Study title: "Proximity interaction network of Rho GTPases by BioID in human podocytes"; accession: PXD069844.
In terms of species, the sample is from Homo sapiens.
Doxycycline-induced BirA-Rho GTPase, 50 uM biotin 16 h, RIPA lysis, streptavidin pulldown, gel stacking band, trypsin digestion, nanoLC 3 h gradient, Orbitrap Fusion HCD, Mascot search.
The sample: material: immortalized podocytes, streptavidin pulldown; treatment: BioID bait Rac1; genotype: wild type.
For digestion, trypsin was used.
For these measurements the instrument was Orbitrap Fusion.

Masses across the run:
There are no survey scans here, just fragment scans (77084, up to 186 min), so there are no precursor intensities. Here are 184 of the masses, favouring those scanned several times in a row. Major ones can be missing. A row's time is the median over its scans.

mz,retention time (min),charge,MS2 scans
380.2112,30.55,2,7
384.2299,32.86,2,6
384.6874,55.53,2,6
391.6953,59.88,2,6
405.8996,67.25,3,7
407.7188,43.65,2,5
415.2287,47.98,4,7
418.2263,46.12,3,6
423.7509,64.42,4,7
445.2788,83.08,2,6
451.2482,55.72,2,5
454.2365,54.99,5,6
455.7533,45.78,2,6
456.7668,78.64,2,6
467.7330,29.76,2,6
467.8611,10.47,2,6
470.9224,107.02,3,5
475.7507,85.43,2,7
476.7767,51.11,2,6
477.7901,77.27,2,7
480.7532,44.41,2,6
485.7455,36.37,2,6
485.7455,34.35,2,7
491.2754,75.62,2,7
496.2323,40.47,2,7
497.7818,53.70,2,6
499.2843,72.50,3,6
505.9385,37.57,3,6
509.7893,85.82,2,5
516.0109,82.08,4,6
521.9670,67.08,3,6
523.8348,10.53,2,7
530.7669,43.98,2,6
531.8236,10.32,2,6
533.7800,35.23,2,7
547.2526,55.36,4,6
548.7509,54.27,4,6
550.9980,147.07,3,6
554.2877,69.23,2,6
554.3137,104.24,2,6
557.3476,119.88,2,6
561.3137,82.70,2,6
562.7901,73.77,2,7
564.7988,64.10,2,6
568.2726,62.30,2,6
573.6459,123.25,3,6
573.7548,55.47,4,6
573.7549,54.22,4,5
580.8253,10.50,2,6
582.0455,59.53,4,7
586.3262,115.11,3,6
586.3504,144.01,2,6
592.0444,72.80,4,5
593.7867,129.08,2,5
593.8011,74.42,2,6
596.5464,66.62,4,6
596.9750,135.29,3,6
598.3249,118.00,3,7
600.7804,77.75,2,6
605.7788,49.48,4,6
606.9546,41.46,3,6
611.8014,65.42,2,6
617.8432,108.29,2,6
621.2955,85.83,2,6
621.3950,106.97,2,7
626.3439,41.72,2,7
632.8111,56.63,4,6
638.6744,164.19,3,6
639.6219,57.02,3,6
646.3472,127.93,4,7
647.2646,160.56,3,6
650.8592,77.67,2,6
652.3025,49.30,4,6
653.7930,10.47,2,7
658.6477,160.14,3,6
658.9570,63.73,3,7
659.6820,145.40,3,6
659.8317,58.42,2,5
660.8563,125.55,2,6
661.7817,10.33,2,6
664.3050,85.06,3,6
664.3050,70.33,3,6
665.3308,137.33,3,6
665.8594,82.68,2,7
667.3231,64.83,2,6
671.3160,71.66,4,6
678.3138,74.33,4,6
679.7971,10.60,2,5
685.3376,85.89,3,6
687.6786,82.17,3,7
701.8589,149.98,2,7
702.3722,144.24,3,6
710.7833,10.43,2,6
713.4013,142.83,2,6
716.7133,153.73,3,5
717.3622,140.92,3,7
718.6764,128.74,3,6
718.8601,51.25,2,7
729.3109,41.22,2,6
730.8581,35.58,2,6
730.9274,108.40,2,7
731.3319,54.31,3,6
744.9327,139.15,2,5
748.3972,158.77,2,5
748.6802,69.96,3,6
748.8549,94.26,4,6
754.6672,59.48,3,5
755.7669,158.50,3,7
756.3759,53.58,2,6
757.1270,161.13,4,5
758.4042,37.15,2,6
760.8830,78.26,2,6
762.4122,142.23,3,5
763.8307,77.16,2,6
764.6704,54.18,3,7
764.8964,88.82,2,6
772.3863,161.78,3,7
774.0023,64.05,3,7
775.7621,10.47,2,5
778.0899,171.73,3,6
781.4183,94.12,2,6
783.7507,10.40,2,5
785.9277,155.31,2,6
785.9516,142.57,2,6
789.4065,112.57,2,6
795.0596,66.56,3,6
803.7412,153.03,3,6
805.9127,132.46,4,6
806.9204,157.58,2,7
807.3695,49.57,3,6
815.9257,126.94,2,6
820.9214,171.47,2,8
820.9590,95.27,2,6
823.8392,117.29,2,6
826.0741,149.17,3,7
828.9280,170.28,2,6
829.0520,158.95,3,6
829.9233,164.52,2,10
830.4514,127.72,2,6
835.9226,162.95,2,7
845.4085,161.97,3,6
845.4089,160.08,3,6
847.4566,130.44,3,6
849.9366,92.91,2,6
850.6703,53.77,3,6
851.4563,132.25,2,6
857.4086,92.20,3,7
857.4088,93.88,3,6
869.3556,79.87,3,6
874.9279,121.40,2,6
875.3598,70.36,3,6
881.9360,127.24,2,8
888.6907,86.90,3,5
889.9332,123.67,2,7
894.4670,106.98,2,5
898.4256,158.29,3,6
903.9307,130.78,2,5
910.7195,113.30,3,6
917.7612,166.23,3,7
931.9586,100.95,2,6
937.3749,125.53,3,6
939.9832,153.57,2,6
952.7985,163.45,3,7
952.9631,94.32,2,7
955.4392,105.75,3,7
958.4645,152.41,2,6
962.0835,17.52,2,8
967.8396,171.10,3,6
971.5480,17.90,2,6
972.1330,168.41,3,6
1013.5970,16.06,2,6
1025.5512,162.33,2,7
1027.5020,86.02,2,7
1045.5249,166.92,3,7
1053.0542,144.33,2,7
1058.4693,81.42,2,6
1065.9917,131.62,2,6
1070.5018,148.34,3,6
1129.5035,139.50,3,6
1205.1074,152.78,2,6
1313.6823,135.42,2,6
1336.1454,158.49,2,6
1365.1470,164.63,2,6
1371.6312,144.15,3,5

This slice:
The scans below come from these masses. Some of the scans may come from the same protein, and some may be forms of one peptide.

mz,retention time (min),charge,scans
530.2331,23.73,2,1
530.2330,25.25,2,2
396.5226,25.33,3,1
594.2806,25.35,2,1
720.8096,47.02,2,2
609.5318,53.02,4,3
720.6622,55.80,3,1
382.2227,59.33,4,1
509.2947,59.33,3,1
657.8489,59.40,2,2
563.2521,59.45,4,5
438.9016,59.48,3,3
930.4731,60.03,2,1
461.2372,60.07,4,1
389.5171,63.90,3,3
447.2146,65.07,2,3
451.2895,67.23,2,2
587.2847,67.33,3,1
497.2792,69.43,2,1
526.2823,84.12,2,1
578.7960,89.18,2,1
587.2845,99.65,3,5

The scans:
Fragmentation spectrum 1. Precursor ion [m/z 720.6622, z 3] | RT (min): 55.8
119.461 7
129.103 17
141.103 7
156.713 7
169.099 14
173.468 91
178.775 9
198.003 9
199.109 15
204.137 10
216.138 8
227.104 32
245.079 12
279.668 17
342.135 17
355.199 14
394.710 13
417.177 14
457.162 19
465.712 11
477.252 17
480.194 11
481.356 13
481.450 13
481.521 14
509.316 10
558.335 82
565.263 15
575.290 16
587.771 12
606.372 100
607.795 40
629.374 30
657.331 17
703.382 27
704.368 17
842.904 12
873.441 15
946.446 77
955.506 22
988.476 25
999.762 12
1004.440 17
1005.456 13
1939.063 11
Suggested sequence: LPEHPEGGEPEDDEAPAK(+58.01)GK (40%)
Source protein: Cell growth-regulating nucleolar protein (LYAR, Q9NX58), if the peptide is right
Fragment annotation: y2 (204.137) | y5 (558.335) | y5²⁺ (279.668) | y6 (629.374) | y8 (873.441) | y9 (988.476) | y11²⁺ (607.795) | b4 (477.252) | b9 (946.446) | y1-H2O (129.103) | int. PED (342.135) | int. PEDD (457.162)

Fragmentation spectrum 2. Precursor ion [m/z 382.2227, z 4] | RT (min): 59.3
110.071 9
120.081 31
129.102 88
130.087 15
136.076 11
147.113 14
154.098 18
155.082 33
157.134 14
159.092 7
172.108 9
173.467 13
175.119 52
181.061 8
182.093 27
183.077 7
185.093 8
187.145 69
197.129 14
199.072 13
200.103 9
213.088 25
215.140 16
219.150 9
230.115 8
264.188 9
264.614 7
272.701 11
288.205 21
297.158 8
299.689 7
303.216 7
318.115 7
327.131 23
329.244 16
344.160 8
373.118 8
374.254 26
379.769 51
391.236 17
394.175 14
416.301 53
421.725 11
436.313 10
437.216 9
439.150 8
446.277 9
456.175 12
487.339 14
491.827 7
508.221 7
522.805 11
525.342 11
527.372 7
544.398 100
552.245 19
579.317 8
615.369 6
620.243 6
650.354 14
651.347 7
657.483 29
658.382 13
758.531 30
Suggested sequence: QAPDNEITIKKLR (99%)
Source protein: Cell growth-regulating nucleolar protein (LYAR, Q9NX58)
Fragment annotation: y1 (175.119) | y2 (288.205) | y3 (416.301) | y4 (544.398) | y4²⁺ (272.701) | y5 (657.483) | y5²⁺ (329.244) | y6 (758.531) | y6²⁺ (379.769) | y7²⁺ (436.313) | y10²⁺ (615.369) | b2 (200.103) | b3 (297.158) | y4-NH3 (527.372) | y4-NH3²⁺ (264.188) | y8-H2O²⁺ (491.827) | b2-H2O (182.093) | b2-NH3 (183.077) | b4-H2O (394.175) | b5-H2O (508.221) | a2 (172.108) | int. PD-CO (185.093) | int. IT-CO (187.145) | int. IT-H2O (197.129) | int. PD (213.088) | int. IT (215.140) | int. PDN (327.131) | int. PDNE (456.175)

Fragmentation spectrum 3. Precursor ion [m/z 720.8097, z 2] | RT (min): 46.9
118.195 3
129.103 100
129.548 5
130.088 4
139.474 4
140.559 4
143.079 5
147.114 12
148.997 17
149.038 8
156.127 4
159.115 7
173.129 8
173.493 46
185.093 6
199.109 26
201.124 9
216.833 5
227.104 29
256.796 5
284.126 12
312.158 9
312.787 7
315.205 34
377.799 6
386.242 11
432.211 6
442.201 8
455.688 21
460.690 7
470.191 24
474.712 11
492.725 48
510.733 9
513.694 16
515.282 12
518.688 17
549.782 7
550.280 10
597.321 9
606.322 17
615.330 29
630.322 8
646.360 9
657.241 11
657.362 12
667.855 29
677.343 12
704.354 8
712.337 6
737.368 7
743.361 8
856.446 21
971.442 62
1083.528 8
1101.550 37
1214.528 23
Suggested sequence: PEGGEPEDDEAPAK (99%)
Source protein: Cell growth-regulating nucleolar protein (LYAR, Q9NX58)
Fragment annotation: y1 (147.114) | y3 (315.205) | y4 (386.242) | y5 (515.282) | y9 (971.442) | y12 (1214.528) | b2 (227.104) | b3 (284.126) | b5 (470.191) | y1-H2O (129.103) | y1-NH3 (130.088) | y2-NH3 (201.124) | a2 (199.109) | int. PEDDEA (657.241)

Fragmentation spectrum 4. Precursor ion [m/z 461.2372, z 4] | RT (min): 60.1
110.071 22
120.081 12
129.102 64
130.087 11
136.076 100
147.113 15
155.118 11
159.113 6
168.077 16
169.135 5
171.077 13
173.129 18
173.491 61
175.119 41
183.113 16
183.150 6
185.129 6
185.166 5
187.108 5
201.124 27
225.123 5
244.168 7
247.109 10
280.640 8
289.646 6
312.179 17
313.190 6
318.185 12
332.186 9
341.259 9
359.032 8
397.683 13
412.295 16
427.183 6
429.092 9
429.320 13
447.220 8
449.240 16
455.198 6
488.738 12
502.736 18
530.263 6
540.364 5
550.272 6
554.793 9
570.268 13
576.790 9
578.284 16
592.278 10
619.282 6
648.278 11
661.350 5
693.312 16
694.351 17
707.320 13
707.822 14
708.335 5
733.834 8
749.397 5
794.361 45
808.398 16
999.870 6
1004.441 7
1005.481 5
Suggested sequence: KVLAQYYT(-18.01)VTDEHHR (90%)
Source protein: Cell growth-regulating nucleolar protein (LYAR, Q9NX58)
Fragment annotation: y1 (175.119) | y2 (312.179) | y3 (449.240) | y3²⁺ (225.123) | y4 (578.284) | y4²⁺ (289.646) | y5 (693.312) | y6 (794.361) | y6²⁺ (397.683) | y7²⁺ (447.220) | y8²⁺ (488.738) | y9²⁺ (570.268) | b3 (341.259) | b4 (412.295) | y4-H2O²⁺ (280.640) | y11-NH3²⁺ (707.320) | int. T(-18.01)V-CO (155.118) | int. VT-CO (173.129) | int. T(-18.01)V (183.113) | int. LA (185.129) | int. VT (201.124) | int. YT(-18.01) (247.109) | int. LAQ (313.190) | int. QYY (455.198) | immonium H (110.071) | immonium Y (136.076) | y11-NH3²⁺ M+1 (707.822)

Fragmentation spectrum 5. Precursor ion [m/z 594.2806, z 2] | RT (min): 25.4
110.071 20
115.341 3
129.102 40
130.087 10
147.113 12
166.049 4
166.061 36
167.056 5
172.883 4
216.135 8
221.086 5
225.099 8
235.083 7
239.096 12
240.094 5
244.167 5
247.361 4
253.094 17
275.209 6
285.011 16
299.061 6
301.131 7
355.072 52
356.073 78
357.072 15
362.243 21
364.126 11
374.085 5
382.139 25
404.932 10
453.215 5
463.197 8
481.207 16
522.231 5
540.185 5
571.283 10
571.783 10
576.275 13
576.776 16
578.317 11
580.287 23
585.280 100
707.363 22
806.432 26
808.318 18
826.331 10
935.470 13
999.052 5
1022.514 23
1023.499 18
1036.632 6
Suggested sequence: (+27.99)-HSEVETDSKK (90%)
Source protein: Cell growth-regulating nucleolar protein (LYAR, Q9NX58)
Fragment annotation: y1 (147.113) | y2 (275.209) | y3 (362.243) | y5 (578.317) | y6 (707.363) | y7 (806.432) | y8 (935.470) | y9 (1022.514) | b1 (166.061) | b2 (253.094) | b3 (382.139) | b4 (481.207) | b7 (826.331) | y1-H2O (129.102) | y1-NH3 (130.087) | b2-H2O (235.083) | b3-H2O (364.126) | b4-H2O (463.197) | b7-H2O (808.318) | a2 (225.099) | a4 (453.215) | precursor-H2O²⁺ (585.280) | int. SK (216.135) | immonium H (110.071)

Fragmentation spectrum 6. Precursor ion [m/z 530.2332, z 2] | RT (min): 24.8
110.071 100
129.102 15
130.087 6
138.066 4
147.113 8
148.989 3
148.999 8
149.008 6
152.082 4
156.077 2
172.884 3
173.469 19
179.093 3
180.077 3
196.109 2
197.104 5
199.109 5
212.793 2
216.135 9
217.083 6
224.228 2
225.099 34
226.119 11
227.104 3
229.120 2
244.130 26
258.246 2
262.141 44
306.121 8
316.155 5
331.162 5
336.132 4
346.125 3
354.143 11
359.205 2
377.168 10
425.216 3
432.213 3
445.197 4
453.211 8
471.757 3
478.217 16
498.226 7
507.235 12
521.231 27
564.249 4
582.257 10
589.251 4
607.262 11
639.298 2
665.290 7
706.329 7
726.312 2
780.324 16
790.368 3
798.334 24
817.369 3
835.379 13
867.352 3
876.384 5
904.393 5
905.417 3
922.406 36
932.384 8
Suggested sequence: HSEVETDS(+27.99)K (90%)
Source protein: Cell growth-regulating nucleolar protein (LYAR, Q9NX58)
Fragment annotation: y1 (147.113) | y2 (262.141) | y3 (377.168) | y4 (478.217) | y5 (607.262) | y6 (706.329) | y7 (835.379) | y8 (922.406) | b2 (225.099) | b3 (354.143) | b4 (453.211) | b5 (582.257) | b7 (798.334) | y1-H2O (129.102) | y1-NH3 (130.087) | y2-H2O (244.130) | y5-H2O (589.251) | y7-H2O (817.369) | y8-H2O (904.393) | b3-H2O (336.132) | b5-H2O (564.249) | b6-H2O (665.290) | b7-H2O (780.324) | a2 (197.104) | a4 (425.216) | precursor-H2O²⁺ (521.231) | int. SE (217.083) | int. EV (229.120) | int. SEV (316.155) | int. ETD (346.125) | int. SEVE (445.197) | immonium H (110.071)

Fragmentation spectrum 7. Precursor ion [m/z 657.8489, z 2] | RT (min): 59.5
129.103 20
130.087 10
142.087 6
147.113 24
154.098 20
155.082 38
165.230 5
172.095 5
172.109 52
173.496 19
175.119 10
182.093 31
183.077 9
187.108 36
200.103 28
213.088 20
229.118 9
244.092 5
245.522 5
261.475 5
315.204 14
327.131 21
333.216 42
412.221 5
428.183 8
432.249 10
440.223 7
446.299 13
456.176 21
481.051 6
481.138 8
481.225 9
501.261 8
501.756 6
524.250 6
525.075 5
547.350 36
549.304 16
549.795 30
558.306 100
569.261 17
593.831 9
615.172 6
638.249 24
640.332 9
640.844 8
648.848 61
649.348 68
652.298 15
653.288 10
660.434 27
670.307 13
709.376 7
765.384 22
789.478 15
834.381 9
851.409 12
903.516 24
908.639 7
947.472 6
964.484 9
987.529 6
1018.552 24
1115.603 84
Compared with scan 2, the neutral mass is about 211.18 Da lighter. The peaks in common include scan 2's b2. Shifted by that mass: that scan's y4 to 333.216 (y2 here), y5 to 446.299 (y3 here), y6 to 547.350 (y4 here).
Suggested sequence: QAPDNEITIK(+58.01)K (75%)
Source protein: Cell growth-regulating nucleolar protein (LYAR, Q9NX58), if the peptide is right
Fragment annotation: y1 (147.113) | y2 (333.216) | y3 (446.299) | y4 (547.350) | y5 (660.434) | y6 (789.478) | y7 (903.516) | y8 (1018.552) | y9 (1115.603) | y9²⁺ (558.306) | y10²⁺ (593.831) | b2 (200.103) | y1-H2O (129.103) | y1-NH3 (130.087) | y2-H2O (315.204) | y8-NH3²⁺ (501.261) | y9-H2O²⁺ (549.304) | y9-NH3²⁺ (549.795) | b2-H2O (182.093) | b2-NH3 (183.077) | b6-NH3 (638.249) | b9-H2O (964.484) | a2 (172.109) | precursor-H2O²⁺ (648.848) | precursor-NH3²⁺ (649.348) | int. PD (213.088) | int. PDN (327.131) | int. PDNE (456.176) | int. PDNEI (569.261) | int. PDNEIT (670.307)

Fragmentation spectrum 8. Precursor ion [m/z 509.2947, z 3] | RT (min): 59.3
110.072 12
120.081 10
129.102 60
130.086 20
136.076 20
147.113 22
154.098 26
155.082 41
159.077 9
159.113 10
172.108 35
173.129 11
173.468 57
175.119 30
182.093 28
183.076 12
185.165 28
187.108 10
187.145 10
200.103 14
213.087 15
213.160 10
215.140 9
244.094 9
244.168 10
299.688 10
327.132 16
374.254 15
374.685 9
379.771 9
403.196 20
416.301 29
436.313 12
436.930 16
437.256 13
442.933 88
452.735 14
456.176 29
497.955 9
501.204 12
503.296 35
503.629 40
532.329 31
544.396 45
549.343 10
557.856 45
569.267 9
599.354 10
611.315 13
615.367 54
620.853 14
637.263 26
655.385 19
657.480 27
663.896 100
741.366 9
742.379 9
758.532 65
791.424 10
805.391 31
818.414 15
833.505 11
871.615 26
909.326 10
The same neutral mass as scan 2, at another charge and at about the same time. The peaks in common include that scan's y1, y3, y4, y5, y6, y6²⁺, y7²⁺ and y10²⁺.
Suggested sequence: QAPDNEITIKKLR (99%)
Source protein: Cell growth-regulating nucleolar protein (LYAR, Q9NX58)
Fragment annotation: y1 (175.119) | y3 (416.301) | y4 (544.396) | y5 (657.480) | y6 (758.532) | y6²⁺ (379.771) | y7 (871.615) | y7²⁺ (436.313) | y9²⁺ (557.856) | y10²⁺ (615.367) | y11²⁺ (663.896) | y11³⁺ (442.933) | b2 (200.103) | y9-NH3²⁺ (549.343) | y11-NH3²⁺ (655.385) | b2-H2O (182.093) | b2-NH3 (183.076) | b6-H2O (637.263) | a2 (172.108) | precursor-H2O³⁺ (503.296) | precursor-NH3³⁺ (503.629) | int. IT-CO (187.145) | int. PD (213.087) | int. IT (215.140) | int. NE (244.094) | int. PDN (327.132) | int. PDNE (456.176)

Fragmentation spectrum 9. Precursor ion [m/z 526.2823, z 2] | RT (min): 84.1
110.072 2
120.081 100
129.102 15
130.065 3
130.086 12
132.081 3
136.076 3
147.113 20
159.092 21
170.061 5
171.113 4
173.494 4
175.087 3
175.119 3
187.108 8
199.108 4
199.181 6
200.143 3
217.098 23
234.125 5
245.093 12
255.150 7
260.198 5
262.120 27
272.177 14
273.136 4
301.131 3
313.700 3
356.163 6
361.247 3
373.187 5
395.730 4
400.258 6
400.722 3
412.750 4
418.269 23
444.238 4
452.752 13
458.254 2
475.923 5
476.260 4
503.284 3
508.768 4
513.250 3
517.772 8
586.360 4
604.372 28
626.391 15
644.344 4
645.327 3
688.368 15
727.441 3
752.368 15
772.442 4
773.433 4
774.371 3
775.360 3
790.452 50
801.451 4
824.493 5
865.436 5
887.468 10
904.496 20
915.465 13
Suggested sequence: FNWK(+58.01)GTIK (75%)
Source protein: Cell growth-regulating nucleolar protein (LYAR, Q9NX58), if the peptide is right
Fragment annotation: y1 (147.113) | y2 (260.198) | y3 (361.247) | y4 (418.269) | y5 (604.372) | y6 (790.452) | y6²⁺ (395.730) | y7 (904.496) | y7²⁺ (452.752) | b2 (262.120) | y1-H2O (129.102) | y1-NH3 (130.086) | y4-H2O (400.258) | y5-H2O (586.360) | y6-H2O (772.442) | y7-NH3 (887.468) | y7-NH3²⁺ (444.238) | b2-NH3 (245.093) | a2 (234.125) | precursor-NH3²⁺ (517.772) | int. NW-CO (273.136) | int. NW (301.131) | int. WK(+58.01) (373.187) | immonium F (120.081) | immonium W (159.092)

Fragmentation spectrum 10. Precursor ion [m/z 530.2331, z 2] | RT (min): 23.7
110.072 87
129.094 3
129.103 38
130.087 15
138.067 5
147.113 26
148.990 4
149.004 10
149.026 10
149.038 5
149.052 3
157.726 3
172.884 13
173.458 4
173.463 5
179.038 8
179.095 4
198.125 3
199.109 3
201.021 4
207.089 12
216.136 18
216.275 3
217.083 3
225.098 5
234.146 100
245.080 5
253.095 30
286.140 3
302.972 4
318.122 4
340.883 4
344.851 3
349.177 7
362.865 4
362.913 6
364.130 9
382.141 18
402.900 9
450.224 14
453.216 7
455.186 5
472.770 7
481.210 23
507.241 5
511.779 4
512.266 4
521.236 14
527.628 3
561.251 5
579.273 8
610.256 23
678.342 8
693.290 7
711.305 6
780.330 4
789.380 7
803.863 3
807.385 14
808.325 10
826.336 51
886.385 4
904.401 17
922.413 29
Compared with scan 5, this peptide measures about 128.10 Da lighter. Shared peaks include that scan's b2, b3, b4, b7 and y1. Shifted by that mass: scan 5's y3 to 234.146 (y2 here), y5 to 450.224 (y4 here), y6 to 579.273 (y5 here), y7 to 678.342 (y6 here), y8 to 807.385 (y7 here).
Suggested sequence: HS(+27.99)EVETDSK (90%)
Source protein: Cell growth-regulating nucleolar protein (LYAR, Q9NX58)
Fragment annotation: y1 (147.113) | y2 (234.146) | y3 (349.177) | y4 (450.224) | y5 (579.273) | y6 (678.342) | y7 (807.385) | y8 (922.413) | b2 (253.095) | b3 (382.141) | b4 (481.210) | b5 (610.256) | b6 (711.305) | b7 (826.336) | y1-H2O (129.103) | y1-NH3 (130.087) | y2-H2O (216.136) | y7-H2O (789.380) | y8-H2O (904.401) | b3-H2O (364.130) | b6-H2O (693.290) | b7-H2O (808.325) | a2 (225.098) | a4 (453.216) | precursor-H2O²⁺ (521.236) | int. TD (217.083) | int. S(+27.99)E (245.080) | immonium H (110.072)

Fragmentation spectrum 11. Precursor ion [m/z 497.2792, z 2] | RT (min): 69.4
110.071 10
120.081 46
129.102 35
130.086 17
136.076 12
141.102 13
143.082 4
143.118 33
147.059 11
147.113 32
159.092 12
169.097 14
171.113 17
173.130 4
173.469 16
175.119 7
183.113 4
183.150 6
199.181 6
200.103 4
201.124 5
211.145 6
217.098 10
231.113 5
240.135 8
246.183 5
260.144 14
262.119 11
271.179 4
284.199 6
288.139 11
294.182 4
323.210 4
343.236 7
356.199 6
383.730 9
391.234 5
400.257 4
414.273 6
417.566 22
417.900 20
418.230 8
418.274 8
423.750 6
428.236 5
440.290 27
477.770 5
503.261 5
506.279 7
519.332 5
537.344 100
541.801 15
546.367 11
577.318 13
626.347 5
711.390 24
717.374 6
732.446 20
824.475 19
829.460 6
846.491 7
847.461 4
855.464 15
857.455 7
Suggested sequence: FNWKGTIK (99%)
Source protein: Cell growth-regulating nucleolar protein (LYAR, Q9NX58)
Fragment annotation: y1 (147.113) | y4 (418.274) | y5 (546.367) | y6 (732.446) | y7 (846.491) | y7²⁺ (423.750) | b2 (262.119) | b7 (847.461) | y1-H2O (129.102) | y1-NH3 (130.086) | y3-H2O (343.236) | y4-H2O (400.257) | y4-NH3²⁺ (201.124) | y7-NH3 (829.460) | immonium F (120.081) | immonium W (159.092)

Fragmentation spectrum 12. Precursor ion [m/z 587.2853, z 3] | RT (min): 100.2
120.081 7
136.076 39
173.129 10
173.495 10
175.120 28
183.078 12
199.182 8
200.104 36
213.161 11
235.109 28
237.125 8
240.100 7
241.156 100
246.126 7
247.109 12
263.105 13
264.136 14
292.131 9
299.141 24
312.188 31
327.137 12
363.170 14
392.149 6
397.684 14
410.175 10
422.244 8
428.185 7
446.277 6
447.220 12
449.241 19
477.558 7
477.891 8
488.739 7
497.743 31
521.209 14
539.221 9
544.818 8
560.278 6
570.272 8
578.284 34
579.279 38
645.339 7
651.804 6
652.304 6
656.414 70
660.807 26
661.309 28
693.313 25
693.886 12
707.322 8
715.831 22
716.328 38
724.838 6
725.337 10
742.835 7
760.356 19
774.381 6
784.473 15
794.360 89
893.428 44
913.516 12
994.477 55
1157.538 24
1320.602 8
Against scan 4, the neutral mass is about 82.09 Da lighter. Recurring here: scan 4's y1, y3, y4, y5, y6, y6²⁺ and y7²⁺.
Suggested sequence: (+27.99)-VLAQYYTVTDEHHR (80%)
Source protein: Cell growth-regulating nucleolar protein (LYAR, Q9NX58), if the peptide is right
Fragment annotation: y1 (175.120) | y3 (449.241) | y4 (578.284) | y5 (693.313) | y6 (794.360) | y6²⁺ (397.684) | y7 (893.428) | y7²⁺ (447.220) | y8 (994.477) | y8²⁺ (497.743) | y9 (1157.538) | y9²⁺ (579.279) | y10 (1320.602) | y10²⁺ (660.807) | y12²⁺ (760.356) | b2 (241.156) | b12²⁺ (724.838) | y4-H2O (560.278) | y8-H2O²⁺ (488.739) | y9-H2O²⁺ (570.272) | y10-H2O²⁺ (651.804) | b4-H2O (422.244) | b12-H2O²⁺ (715.831) | b12-NH3²⁺ (716.328) | a2 (213.161) | int. AQ (200.104) | int. QY-CO (264.136) | int. QY (292.131) | int. YY-CO (299.141) | int. YY (327.137) | int. AQY (363.170) | int. YYT-H2O (410.175) | int. YYT (428.185) | immonium Y (136.076) | y10-H2O²⁺ M+1 (652.304) | y10²⁺ M+1 (661.309) | b12²⁺ M+1 (725.337)

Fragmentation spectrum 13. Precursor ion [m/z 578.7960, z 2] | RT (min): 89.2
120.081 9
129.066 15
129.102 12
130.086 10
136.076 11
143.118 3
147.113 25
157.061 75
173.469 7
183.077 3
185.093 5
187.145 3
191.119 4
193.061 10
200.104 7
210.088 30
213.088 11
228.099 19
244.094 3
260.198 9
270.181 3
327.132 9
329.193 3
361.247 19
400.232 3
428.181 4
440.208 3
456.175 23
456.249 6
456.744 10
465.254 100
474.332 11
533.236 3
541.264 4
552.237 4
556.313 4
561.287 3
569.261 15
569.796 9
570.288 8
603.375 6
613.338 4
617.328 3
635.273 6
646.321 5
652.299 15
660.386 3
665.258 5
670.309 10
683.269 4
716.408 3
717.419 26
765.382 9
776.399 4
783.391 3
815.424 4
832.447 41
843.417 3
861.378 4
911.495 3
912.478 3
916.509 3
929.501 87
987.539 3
Suggested sequence: (+27.99)-QAPDNEITIK (85%)
Source protein: Cell growth-regulating nucleolar protein (LYAR, Q9NX58)
Fragment annotation: y1 (147.113) | y2 (260.198) | y3 (361.247) | y4 (474.332) | y5 (603.375) | y6 (717.419) | y7 (832.447) | y8 (929.501) | y8²⁺ (465.254) | b1 (157.061) | b2 (228.099) | b6 (683.269) | y1-H2O (129.102) | y1-NH3 (130.086) | y7-NH3 (815.424) | y8-H2O (911.495) | y8-NH3 (912.478) | y8-H2O²⁺ (456.249) | y8-NH3²⁺ (456.744) | b2-H2O (210.088) | b6-H2O (665.258) | a1 (129.066) | a2 (200.104) | precursor-H2O²⁺ (569.796) | precursor-NH3²⁺ (570.288) | int. PD-CO (185.093) | int. PD (213.088) | int. NE (244.094) | int. PDN (327.132) | int. PDNE (456.175) | int. PDNEI (569.261) | int. PDNEIT (670.309)

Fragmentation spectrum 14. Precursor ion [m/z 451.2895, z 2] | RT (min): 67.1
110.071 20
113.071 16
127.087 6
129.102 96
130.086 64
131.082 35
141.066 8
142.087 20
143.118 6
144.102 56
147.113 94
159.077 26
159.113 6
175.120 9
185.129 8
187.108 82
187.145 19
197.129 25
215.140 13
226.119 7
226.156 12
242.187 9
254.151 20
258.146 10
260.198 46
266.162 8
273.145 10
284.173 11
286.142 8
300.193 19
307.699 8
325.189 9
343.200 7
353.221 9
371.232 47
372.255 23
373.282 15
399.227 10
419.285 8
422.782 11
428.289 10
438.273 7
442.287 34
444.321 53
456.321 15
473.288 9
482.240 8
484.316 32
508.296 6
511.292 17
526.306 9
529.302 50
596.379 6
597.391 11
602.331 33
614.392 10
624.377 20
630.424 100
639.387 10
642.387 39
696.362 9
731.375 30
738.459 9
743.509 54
Suggested sequence: GTIK(+58.01)AILK (75%)
Source protein: Cell growth-regulating nucleolar protein (LYAR, Q9NX58), if the peptide is right
Fragment annotation: y1 (147.113) | y2 (260.198) | y3 (373.282) | y4 (444.321) | y5 (630.424) | y6 (743.509) | y6²⁺ (372.255) | y7²⁺ (422.782) | b2 (159.077) | b5 (529.302) | b6 (642.387) | y1-H2O (129.102) | y1-NH3 (130.086) | y2-H2O (242.187) | b2-H2O (141.066) | b3-H2O (254.151) | b5-H2O (511.292) | b6-H2O (624.377) | a2 (131.082) | a6 (614.392) | precursor-H2O²⁺ (442.287) | int. AI (185.129) | int. TI-CO (187.145) | int. TI-H2O (197.129) | int. TI (215.140) | int. K(+58.01)A (258.146) | int. IK(+58.01) (300.193) | int. IK(+58.01)A (371.232) | int. IK(+58.01)AI (484.316)

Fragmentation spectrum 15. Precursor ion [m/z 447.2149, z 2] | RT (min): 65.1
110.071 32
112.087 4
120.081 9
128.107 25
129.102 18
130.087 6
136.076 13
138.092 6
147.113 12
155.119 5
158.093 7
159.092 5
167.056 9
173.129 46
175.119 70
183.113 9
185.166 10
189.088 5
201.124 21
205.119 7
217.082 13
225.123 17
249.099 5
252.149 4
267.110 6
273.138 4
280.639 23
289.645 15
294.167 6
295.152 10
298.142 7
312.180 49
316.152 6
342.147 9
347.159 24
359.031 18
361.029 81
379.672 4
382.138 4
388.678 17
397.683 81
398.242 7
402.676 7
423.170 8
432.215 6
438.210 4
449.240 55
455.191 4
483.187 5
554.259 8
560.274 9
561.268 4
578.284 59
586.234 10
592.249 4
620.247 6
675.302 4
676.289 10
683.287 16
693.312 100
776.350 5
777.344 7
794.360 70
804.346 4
Against scan 4, this peptide measures about 948.50 Da lighter. The peaks in common include that scan's y1, y2, y3, y4, y4²⁺, y5, y6 and y6²⁺.
Suggested sequence: VTDEHHR (99%)
Source protein: Cell growth-regulating nucleolar protein (LYAR, Q9NX58)
Fragment annotation: y1 (175.119) | y2 (312.180) | y3 (449.240) | y4 (578.284) | y4²⁺ (289.645) | y5 (693.312) | y5²⁺ (347.159) | y6 (794.360) | y6²⁺ (397.683) | b2 (201.124) | b3 (316.152) | y1-NH3 (158.093) | y2-H2O (294.167) | y2-NH3 (295.152) | y3-NH3 (432.215) | y4-H2O (560.274) | y4-H2O²⁺ (280.639) | y5-H2O (675.302) | y5-NH3 (676.289) | y6-H2O (776.350) | y6-H2O²⁺ (388.678) | b2-H2O (183.113) | b3-H2O (298.142) | a2 (173.129) | precursor-H2O²⁺ (438.210) | int. TD-CO (189.088) | int. TD (217.082) | int. EH-H2O (249.099) | int. EH (267.110) | int. DEH (382.138) | int. TDEH (483.187) | immonium H (110.071) | immonium R-NH3 (112.087)

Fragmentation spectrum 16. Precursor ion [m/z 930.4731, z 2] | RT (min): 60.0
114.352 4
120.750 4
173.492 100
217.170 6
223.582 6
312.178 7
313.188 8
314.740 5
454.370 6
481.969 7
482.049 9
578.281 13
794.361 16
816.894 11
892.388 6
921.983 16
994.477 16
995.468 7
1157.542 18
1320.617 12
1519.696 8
Against scan 4, the neutral mass is about 18.01 Da heavier. Recurring here: scan 4's y2, y4 and y6.
Suggested sequence: KVLAQYYTVTDEHHR (99%)
Source protein: Cell growth-regulating nucleolar protein (LYAR, Q9NX58)
Fragment annotation: y2 (312.178) | y4 (578.281) | y6 (794.361) | y8 (994.477) | y9 (1157.542) | y10 (1320.617) | y12 (1519.696) | y13²⁺ (816.894) | int. LAQ (313.188)

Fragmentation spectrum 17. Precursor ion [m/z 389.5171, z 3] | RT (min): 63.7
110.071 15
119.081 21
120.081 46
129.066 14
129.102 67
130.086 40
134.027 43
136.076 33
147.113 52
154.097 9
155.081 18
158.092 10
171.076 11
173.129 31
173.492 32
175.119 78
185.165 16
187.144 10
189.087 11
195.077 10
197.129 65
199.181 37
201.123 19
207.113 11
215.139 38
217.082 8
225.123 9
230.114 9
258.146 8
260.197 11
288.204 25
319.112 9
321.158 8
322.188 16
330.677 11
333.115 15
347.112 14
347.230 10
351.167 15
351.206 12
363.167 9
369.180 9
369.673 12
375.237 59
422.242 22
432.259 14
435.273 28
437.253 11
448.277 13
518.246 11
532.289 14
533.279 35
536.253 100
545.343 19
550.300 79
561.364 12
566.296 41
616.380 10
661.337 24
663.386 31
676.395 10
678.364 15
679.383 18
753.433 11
Suggested sequence: QAPDNEITIK + a calcium ion in place of two protons (+37.947 Da) (site open) (30%)
Source protein: Cell growth-regulating nucleolar protein (LYAR, Q9NX58), if the peptide is right
Fragment annotation: y1 (147.113) | y2 (260.197) | y1-H2O (129.102) | y1-NH3 (130.086)

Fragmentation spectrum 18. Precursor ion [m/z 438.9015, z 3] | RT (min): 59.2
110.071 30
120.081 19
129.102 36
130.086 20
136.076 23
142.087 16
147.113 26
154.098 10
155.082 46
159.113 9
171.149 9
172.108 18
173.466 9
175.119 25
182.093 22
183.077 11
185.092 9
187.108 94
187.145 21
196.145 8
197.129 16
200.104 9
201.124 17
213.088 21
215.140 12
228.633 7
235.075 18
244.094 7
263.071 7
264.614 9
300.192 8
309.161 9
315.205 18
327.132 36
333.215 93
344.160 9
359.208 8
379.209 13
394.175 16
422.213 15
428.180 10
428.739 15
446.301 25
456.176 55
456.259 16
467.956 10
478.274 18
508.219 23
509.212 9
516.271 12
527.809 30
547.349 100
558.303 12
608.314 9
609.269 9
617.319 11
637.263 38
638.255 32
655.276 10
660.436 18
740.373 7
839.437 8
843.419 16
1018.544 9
Compared with scan 2, the neutral mass is about 211.18 Da lighter. Shared peaks include scan 2's b2. Moved by the same mass: that scan's y4 to 333.215 (y2 here), y5 to 446.301 (y3 here), y6 to 547.349 (y4 here).
Suggested sequence: QAPDNEITIK(+58.01)K (75%)
Source protein: Cell growth-regulating nucleolar protein (LYAR, Q9NX58), if the peptide is right
Fragment annotation: y1 (147.113) | y2 (333.215) | y3 (446.301) | y4 (547.349) | y5 (660.436) | y8 (1018.544) | y9²⁺ (558.303) | b2 (200.104) | b6 (655.276) | y1-H2O (129.102) | y1-NH3 (130.086) | y2-H2O (315.205) | y3-NH3²⁺ (215.140) | b2-H2O (182.093) | b2-NH3 (183.077) | b4-H2O (394.175) | b5-H2O (508.219) | b6-H2O (637.263) | b6-NH3 (638.255) | a2 (172.108) | int. PDN (327.132) | int. PDNE (456.176)

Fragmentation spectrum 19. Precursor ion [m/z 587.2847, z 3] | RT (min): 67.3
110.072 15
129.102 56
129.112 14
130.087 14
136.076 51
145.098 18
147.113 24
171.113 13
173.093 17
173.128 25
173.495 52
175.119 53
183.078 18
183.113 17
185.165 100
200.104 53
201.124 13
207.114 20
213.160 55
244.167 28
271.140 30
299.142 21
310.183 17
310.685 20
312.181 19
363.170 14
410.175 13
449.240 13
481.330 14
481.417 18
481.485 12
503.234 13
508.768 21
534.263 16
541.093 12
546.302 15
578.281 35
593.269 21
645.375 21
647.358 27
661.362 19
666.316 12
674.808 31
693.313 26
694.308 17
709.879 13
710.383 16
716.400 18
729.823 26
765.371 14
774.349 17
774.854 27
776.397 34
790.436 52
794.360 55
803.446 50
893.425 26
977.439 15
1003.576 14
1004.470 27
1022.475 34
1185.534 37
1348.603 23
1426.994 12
Compared with scan 16, the neutral mass is about 100.10 Da lighter. Shared peaks include scan 16's y2, y4 and y6.
Suggested sequence: VLAQYYT(+27.99)VTDEHHR (90%)
Source protein: Cell growth-regulating nucleolar protein (LYAR, Q9NX58)
Fragment annotation: y1 (175.119) | y2 (312.181) | y3 (449.240) | y4 (578.281) | y5 (693.313) | y6 (794.360) | y7 (893.425) | y8 (1022.475) | y9 (1185.534) | y9²⁺ (593.269) | y10 (1348.603) | y10²⁺ (674.808) | y12²⁺ (774.349) | b2 (213.160) | y8-H2O (1004.470) | y8-NH3²⁺ (503.234) | y11-H2O²⁺ (729.823) | a2 (185.165) | int. VT-CO (173.128) | int. VT-H2O (183.113) | int. AQ (200.104) | int. VT (201.124) | int. AQY (363.170) | immonium H (110.072) | immonium Y (136.076) | y12²⁺ M+1 (774.854)

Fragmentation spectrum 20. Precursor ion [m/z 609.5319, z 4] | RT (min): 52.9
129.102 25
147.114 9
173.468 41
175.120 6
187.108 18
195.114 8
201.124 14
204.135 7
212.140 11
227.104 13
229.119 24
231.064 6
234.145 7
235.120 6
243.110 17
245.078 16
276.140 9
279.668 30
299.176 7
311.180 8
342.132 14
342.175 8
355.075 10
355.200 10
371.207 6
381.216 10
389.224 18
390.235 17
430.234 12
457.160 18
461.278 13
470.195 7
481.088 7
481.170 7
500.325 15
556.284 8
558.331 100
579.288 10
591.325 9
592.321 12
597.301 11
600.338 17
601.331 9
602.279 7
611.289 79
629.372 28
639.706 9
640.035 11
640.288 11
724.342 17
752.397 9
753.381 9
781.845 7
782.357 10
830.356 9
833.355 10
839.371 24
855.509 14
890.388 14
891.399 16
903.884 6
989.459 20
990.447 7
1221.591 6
Suggested sequence: M(+15.99)KLPEHPEGGEPEDDEAPAK(+58.01)GK (75%)
Source protein: Cell growth-regulating nucleolar protein (LYAR, Q9NX58), if the peptide is right
Fragment annotation: y1 (147.114) | y2 (204.135) | y3 (390.235) | y4 (461.278) | y5 (558.331) | y5²⁺ (279.668) | y6 (629.372) | b2 (276.140) | b3 (389.224) | b3²⁺ (195.114) | b11 (1221.591) | b11²⁺ (611.289) | b13²⁺ (724.342) | b14²⁺ (781.845) | b15²⁺ (839.371) | b16²⁺ (903.884) | y1-H2O (129.102) | y2-NH3 (187.108) | y16-H2O²⁺ (833.355) | b2-CH4SO (212.140) | b3-H2O (371.207) | b5-H2O (597.301) | b11-H2O²⁺ (602.279) | b15-H2O²⁺ (830.356) | int. PE (227.104) | int. DD (231.064) | int. HP (235.120) | int. ED (245.078) | int. PED (342.132) | int. PAK(+58.01) (355.200) | int. PEDD (457.160) | int. PEGGE (470.195)

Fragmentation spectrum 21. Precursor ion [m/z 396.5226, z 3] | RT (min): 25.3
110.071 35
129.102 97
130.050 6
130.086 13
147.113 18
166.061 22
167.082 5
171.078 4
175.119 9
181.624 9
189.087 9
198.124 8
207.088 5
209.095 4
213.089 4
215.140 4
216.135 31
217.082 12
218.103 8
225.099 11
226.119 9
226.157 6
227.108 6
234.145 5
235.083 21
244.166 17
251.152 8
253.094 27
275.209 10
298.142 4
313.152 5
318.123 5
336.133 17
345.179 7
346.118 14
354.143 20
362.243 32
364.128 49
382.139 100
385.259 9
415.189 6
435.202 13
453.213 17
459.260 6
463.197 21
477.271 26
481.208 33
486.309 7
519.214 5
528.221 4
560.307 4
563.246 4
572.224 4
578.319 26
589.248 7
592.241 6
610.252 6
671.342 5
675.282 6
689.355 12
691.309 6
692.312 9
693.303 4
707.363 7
The same neutral mass as scan 5, in a different charge state and at about the same time. Shared peaks include that scan's b2, b3, b4, y1, y2, y3, y5 and y6.
Suggested sequence: (+27.99)-HSEVETDSKK (85%)
Source protein: Cell growth-regulating nucleolar protein (LYAR, Q9NX58)
Fragment annotation: y1 (147.113) | y2 (275.209) | y3 (362.243) | y3²⁺ (181.624) | y4 (477.271) | y5 (578.319) | y6 (707.363) | b1 (166.061) | b2 (253.094) | b3 (382.139) | b4 (481.208) | b5 (610.252) | y1-H2O (129.102) | y1-NH3 (130.086) | y4-H2O (459.260) | y5-H2O (560.307) | y6-H2O (689.355) | y6-H2O²⁺ (345.179) | b2-H2O (235.083) | b3-H2O (364.128) | b4-H2O (463.197) | b5-H2O (592.241) | a2 (225.099) | a3 (354.143) | a4 (453.213) | int. SE-CO (189.087) | int. SK-H2O (198.124) | int. SK (216.135) | int. SE (217.082) | immonium H (110.071)

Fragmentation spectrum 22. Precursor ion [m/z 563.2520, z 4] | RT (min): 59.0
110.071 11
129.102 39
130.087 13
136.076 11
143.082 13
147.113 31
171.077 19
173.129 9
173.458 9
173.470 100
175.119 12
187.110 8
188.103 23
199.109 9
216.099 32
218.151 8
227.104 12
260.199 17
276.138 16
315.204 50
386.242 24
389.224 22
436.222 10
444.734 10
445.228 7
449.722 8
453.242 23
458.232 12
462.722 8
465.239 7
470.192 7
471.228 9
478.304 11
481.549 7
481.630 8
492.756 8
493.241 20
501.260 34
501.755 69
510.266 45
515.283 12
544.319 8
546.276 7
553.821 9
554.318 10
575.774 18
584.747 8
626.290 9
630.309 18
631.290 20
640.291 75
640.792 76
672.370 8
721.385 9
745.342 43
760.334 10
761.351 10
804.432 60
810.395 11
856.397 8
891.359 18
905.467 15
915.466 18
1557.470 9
Suggested sequence: unassigned

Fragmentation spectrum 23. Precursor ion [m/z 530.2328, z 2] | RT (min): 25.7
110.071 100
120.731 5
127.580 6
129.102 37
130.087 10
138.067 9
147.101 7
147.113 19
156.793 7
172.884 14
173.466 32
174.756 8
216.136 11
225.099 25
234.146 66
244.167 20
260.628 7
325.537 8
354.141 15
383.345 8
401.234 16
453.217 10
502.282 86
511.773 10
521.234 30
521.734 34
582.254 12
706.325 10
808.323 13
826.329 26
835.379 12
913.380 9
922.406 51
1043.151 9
The same precursor as scan 10, but 2 min later. A modification may sit on another residue here, which would move the fragments between the two sites. The peaks in common include that scan's b7, y1, y2 and y8.
Suggested sequence: HSEVET(+27.99)DSK (90%)
Source protein: Cell growth-regulating nucleolar protein (LYAR, Q9NX58)
Fragment annotation: y1 (147.113) | y2 (234.146) | y6 (706.325) | y7 (835.379) | y8 (922.406) | b2 (225.099) | b3 (354.141) | b4 (453.217) | b5 (582.254) | b7 (826.329) | y1-H2O (129.102) | y1-NH3 (130.087) | y2-H2O (216.136) | b7-H2O (808.323) | precursor-H2O²⁺ (521.234) | immonium H (110.071) | precursor-H2O²⁺ M+1 (521.734)

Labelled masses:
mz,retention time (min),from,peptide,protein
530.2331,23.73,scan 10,HS(+27.99)EVETDSK,LYAR
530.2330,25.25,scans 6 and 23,HSEVETDS(+27.99)K,LYAR
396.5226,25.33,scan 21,(+27.99)-HSEVETDSKK,LYAR
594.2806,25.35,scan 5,(+27.99)-HSEVETDSKK,LYAR
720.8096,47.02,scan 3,PEGGEPEDDEAPAK,LYAR
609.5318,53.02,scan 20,M(+15.99)KLPEHPEGGEPEDDEAPAK(+58.01)GK (uncertain),"LYAR, if the peptide is right"
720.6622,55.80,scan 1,LPEHPEGGEPEDDEAPAK(+58.01)GK (only a guess),"LYAR, if the peptide is right"
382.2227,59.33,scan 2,QAPDNEITIKKLR,LYAR
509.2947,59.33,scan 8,QAPDNEITIKKLR,LYAR
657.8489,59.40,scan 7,QAPDNEITIK(+58.01)K (uncertain),"LYAR, if the peptide is right"
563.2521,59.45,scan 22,no label,-
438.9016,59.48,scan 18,QAPDNEITIK(+58.01)K (uncertain),"LYAR, if the peptide is right"
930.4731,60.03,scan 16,KVLAQYYTVTDEHHR,LYAR
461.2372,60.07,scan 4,KVLAQYYT(-18.01)VTDEHHR,LYAR
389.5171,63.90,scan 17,"QAPDNEITIK, carrying a calcium ion in place of two protons (+37.947 Da) at an undetermined site (only a guess)","LYAR, if the peptide is right"
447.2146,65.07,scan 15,VTDEHHR,LYAR
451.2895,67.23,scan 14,GTIK(+58.01)AILK (uncertain),"LYAR, if the peptide is right"
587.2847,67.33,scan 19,VLAQYYT(+27.99)VTDEHHR,LYAR
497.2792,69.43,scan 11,FNWKGTIK,LYAR
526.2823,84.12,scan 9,FNWK(+58.01)GTIK (uncertain),"LYAR, if the peptide is right"
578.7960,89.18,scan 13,(+27.99)-QAPDNEITIK,LYAR
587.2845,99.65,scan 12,(+27.99)-VLAQYYTVTDEHHR (uncertain),"LYAR, if the peptide is right"

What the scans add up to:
- Scans 2, 3, 4, 5, 6, 8, 10, 11, 13, 15, 16, 19, 21 and 23: 9 peptides of Cell growth-regulating nucleolar protein (LYAR, Q9NX58). These scans cover residues 275-284, 293-306, 309-316, 321-333 and 335-349 of its 379 residues. Scans 1, 7, 9, 12, 14, 17, 18 and 20 may belong here too.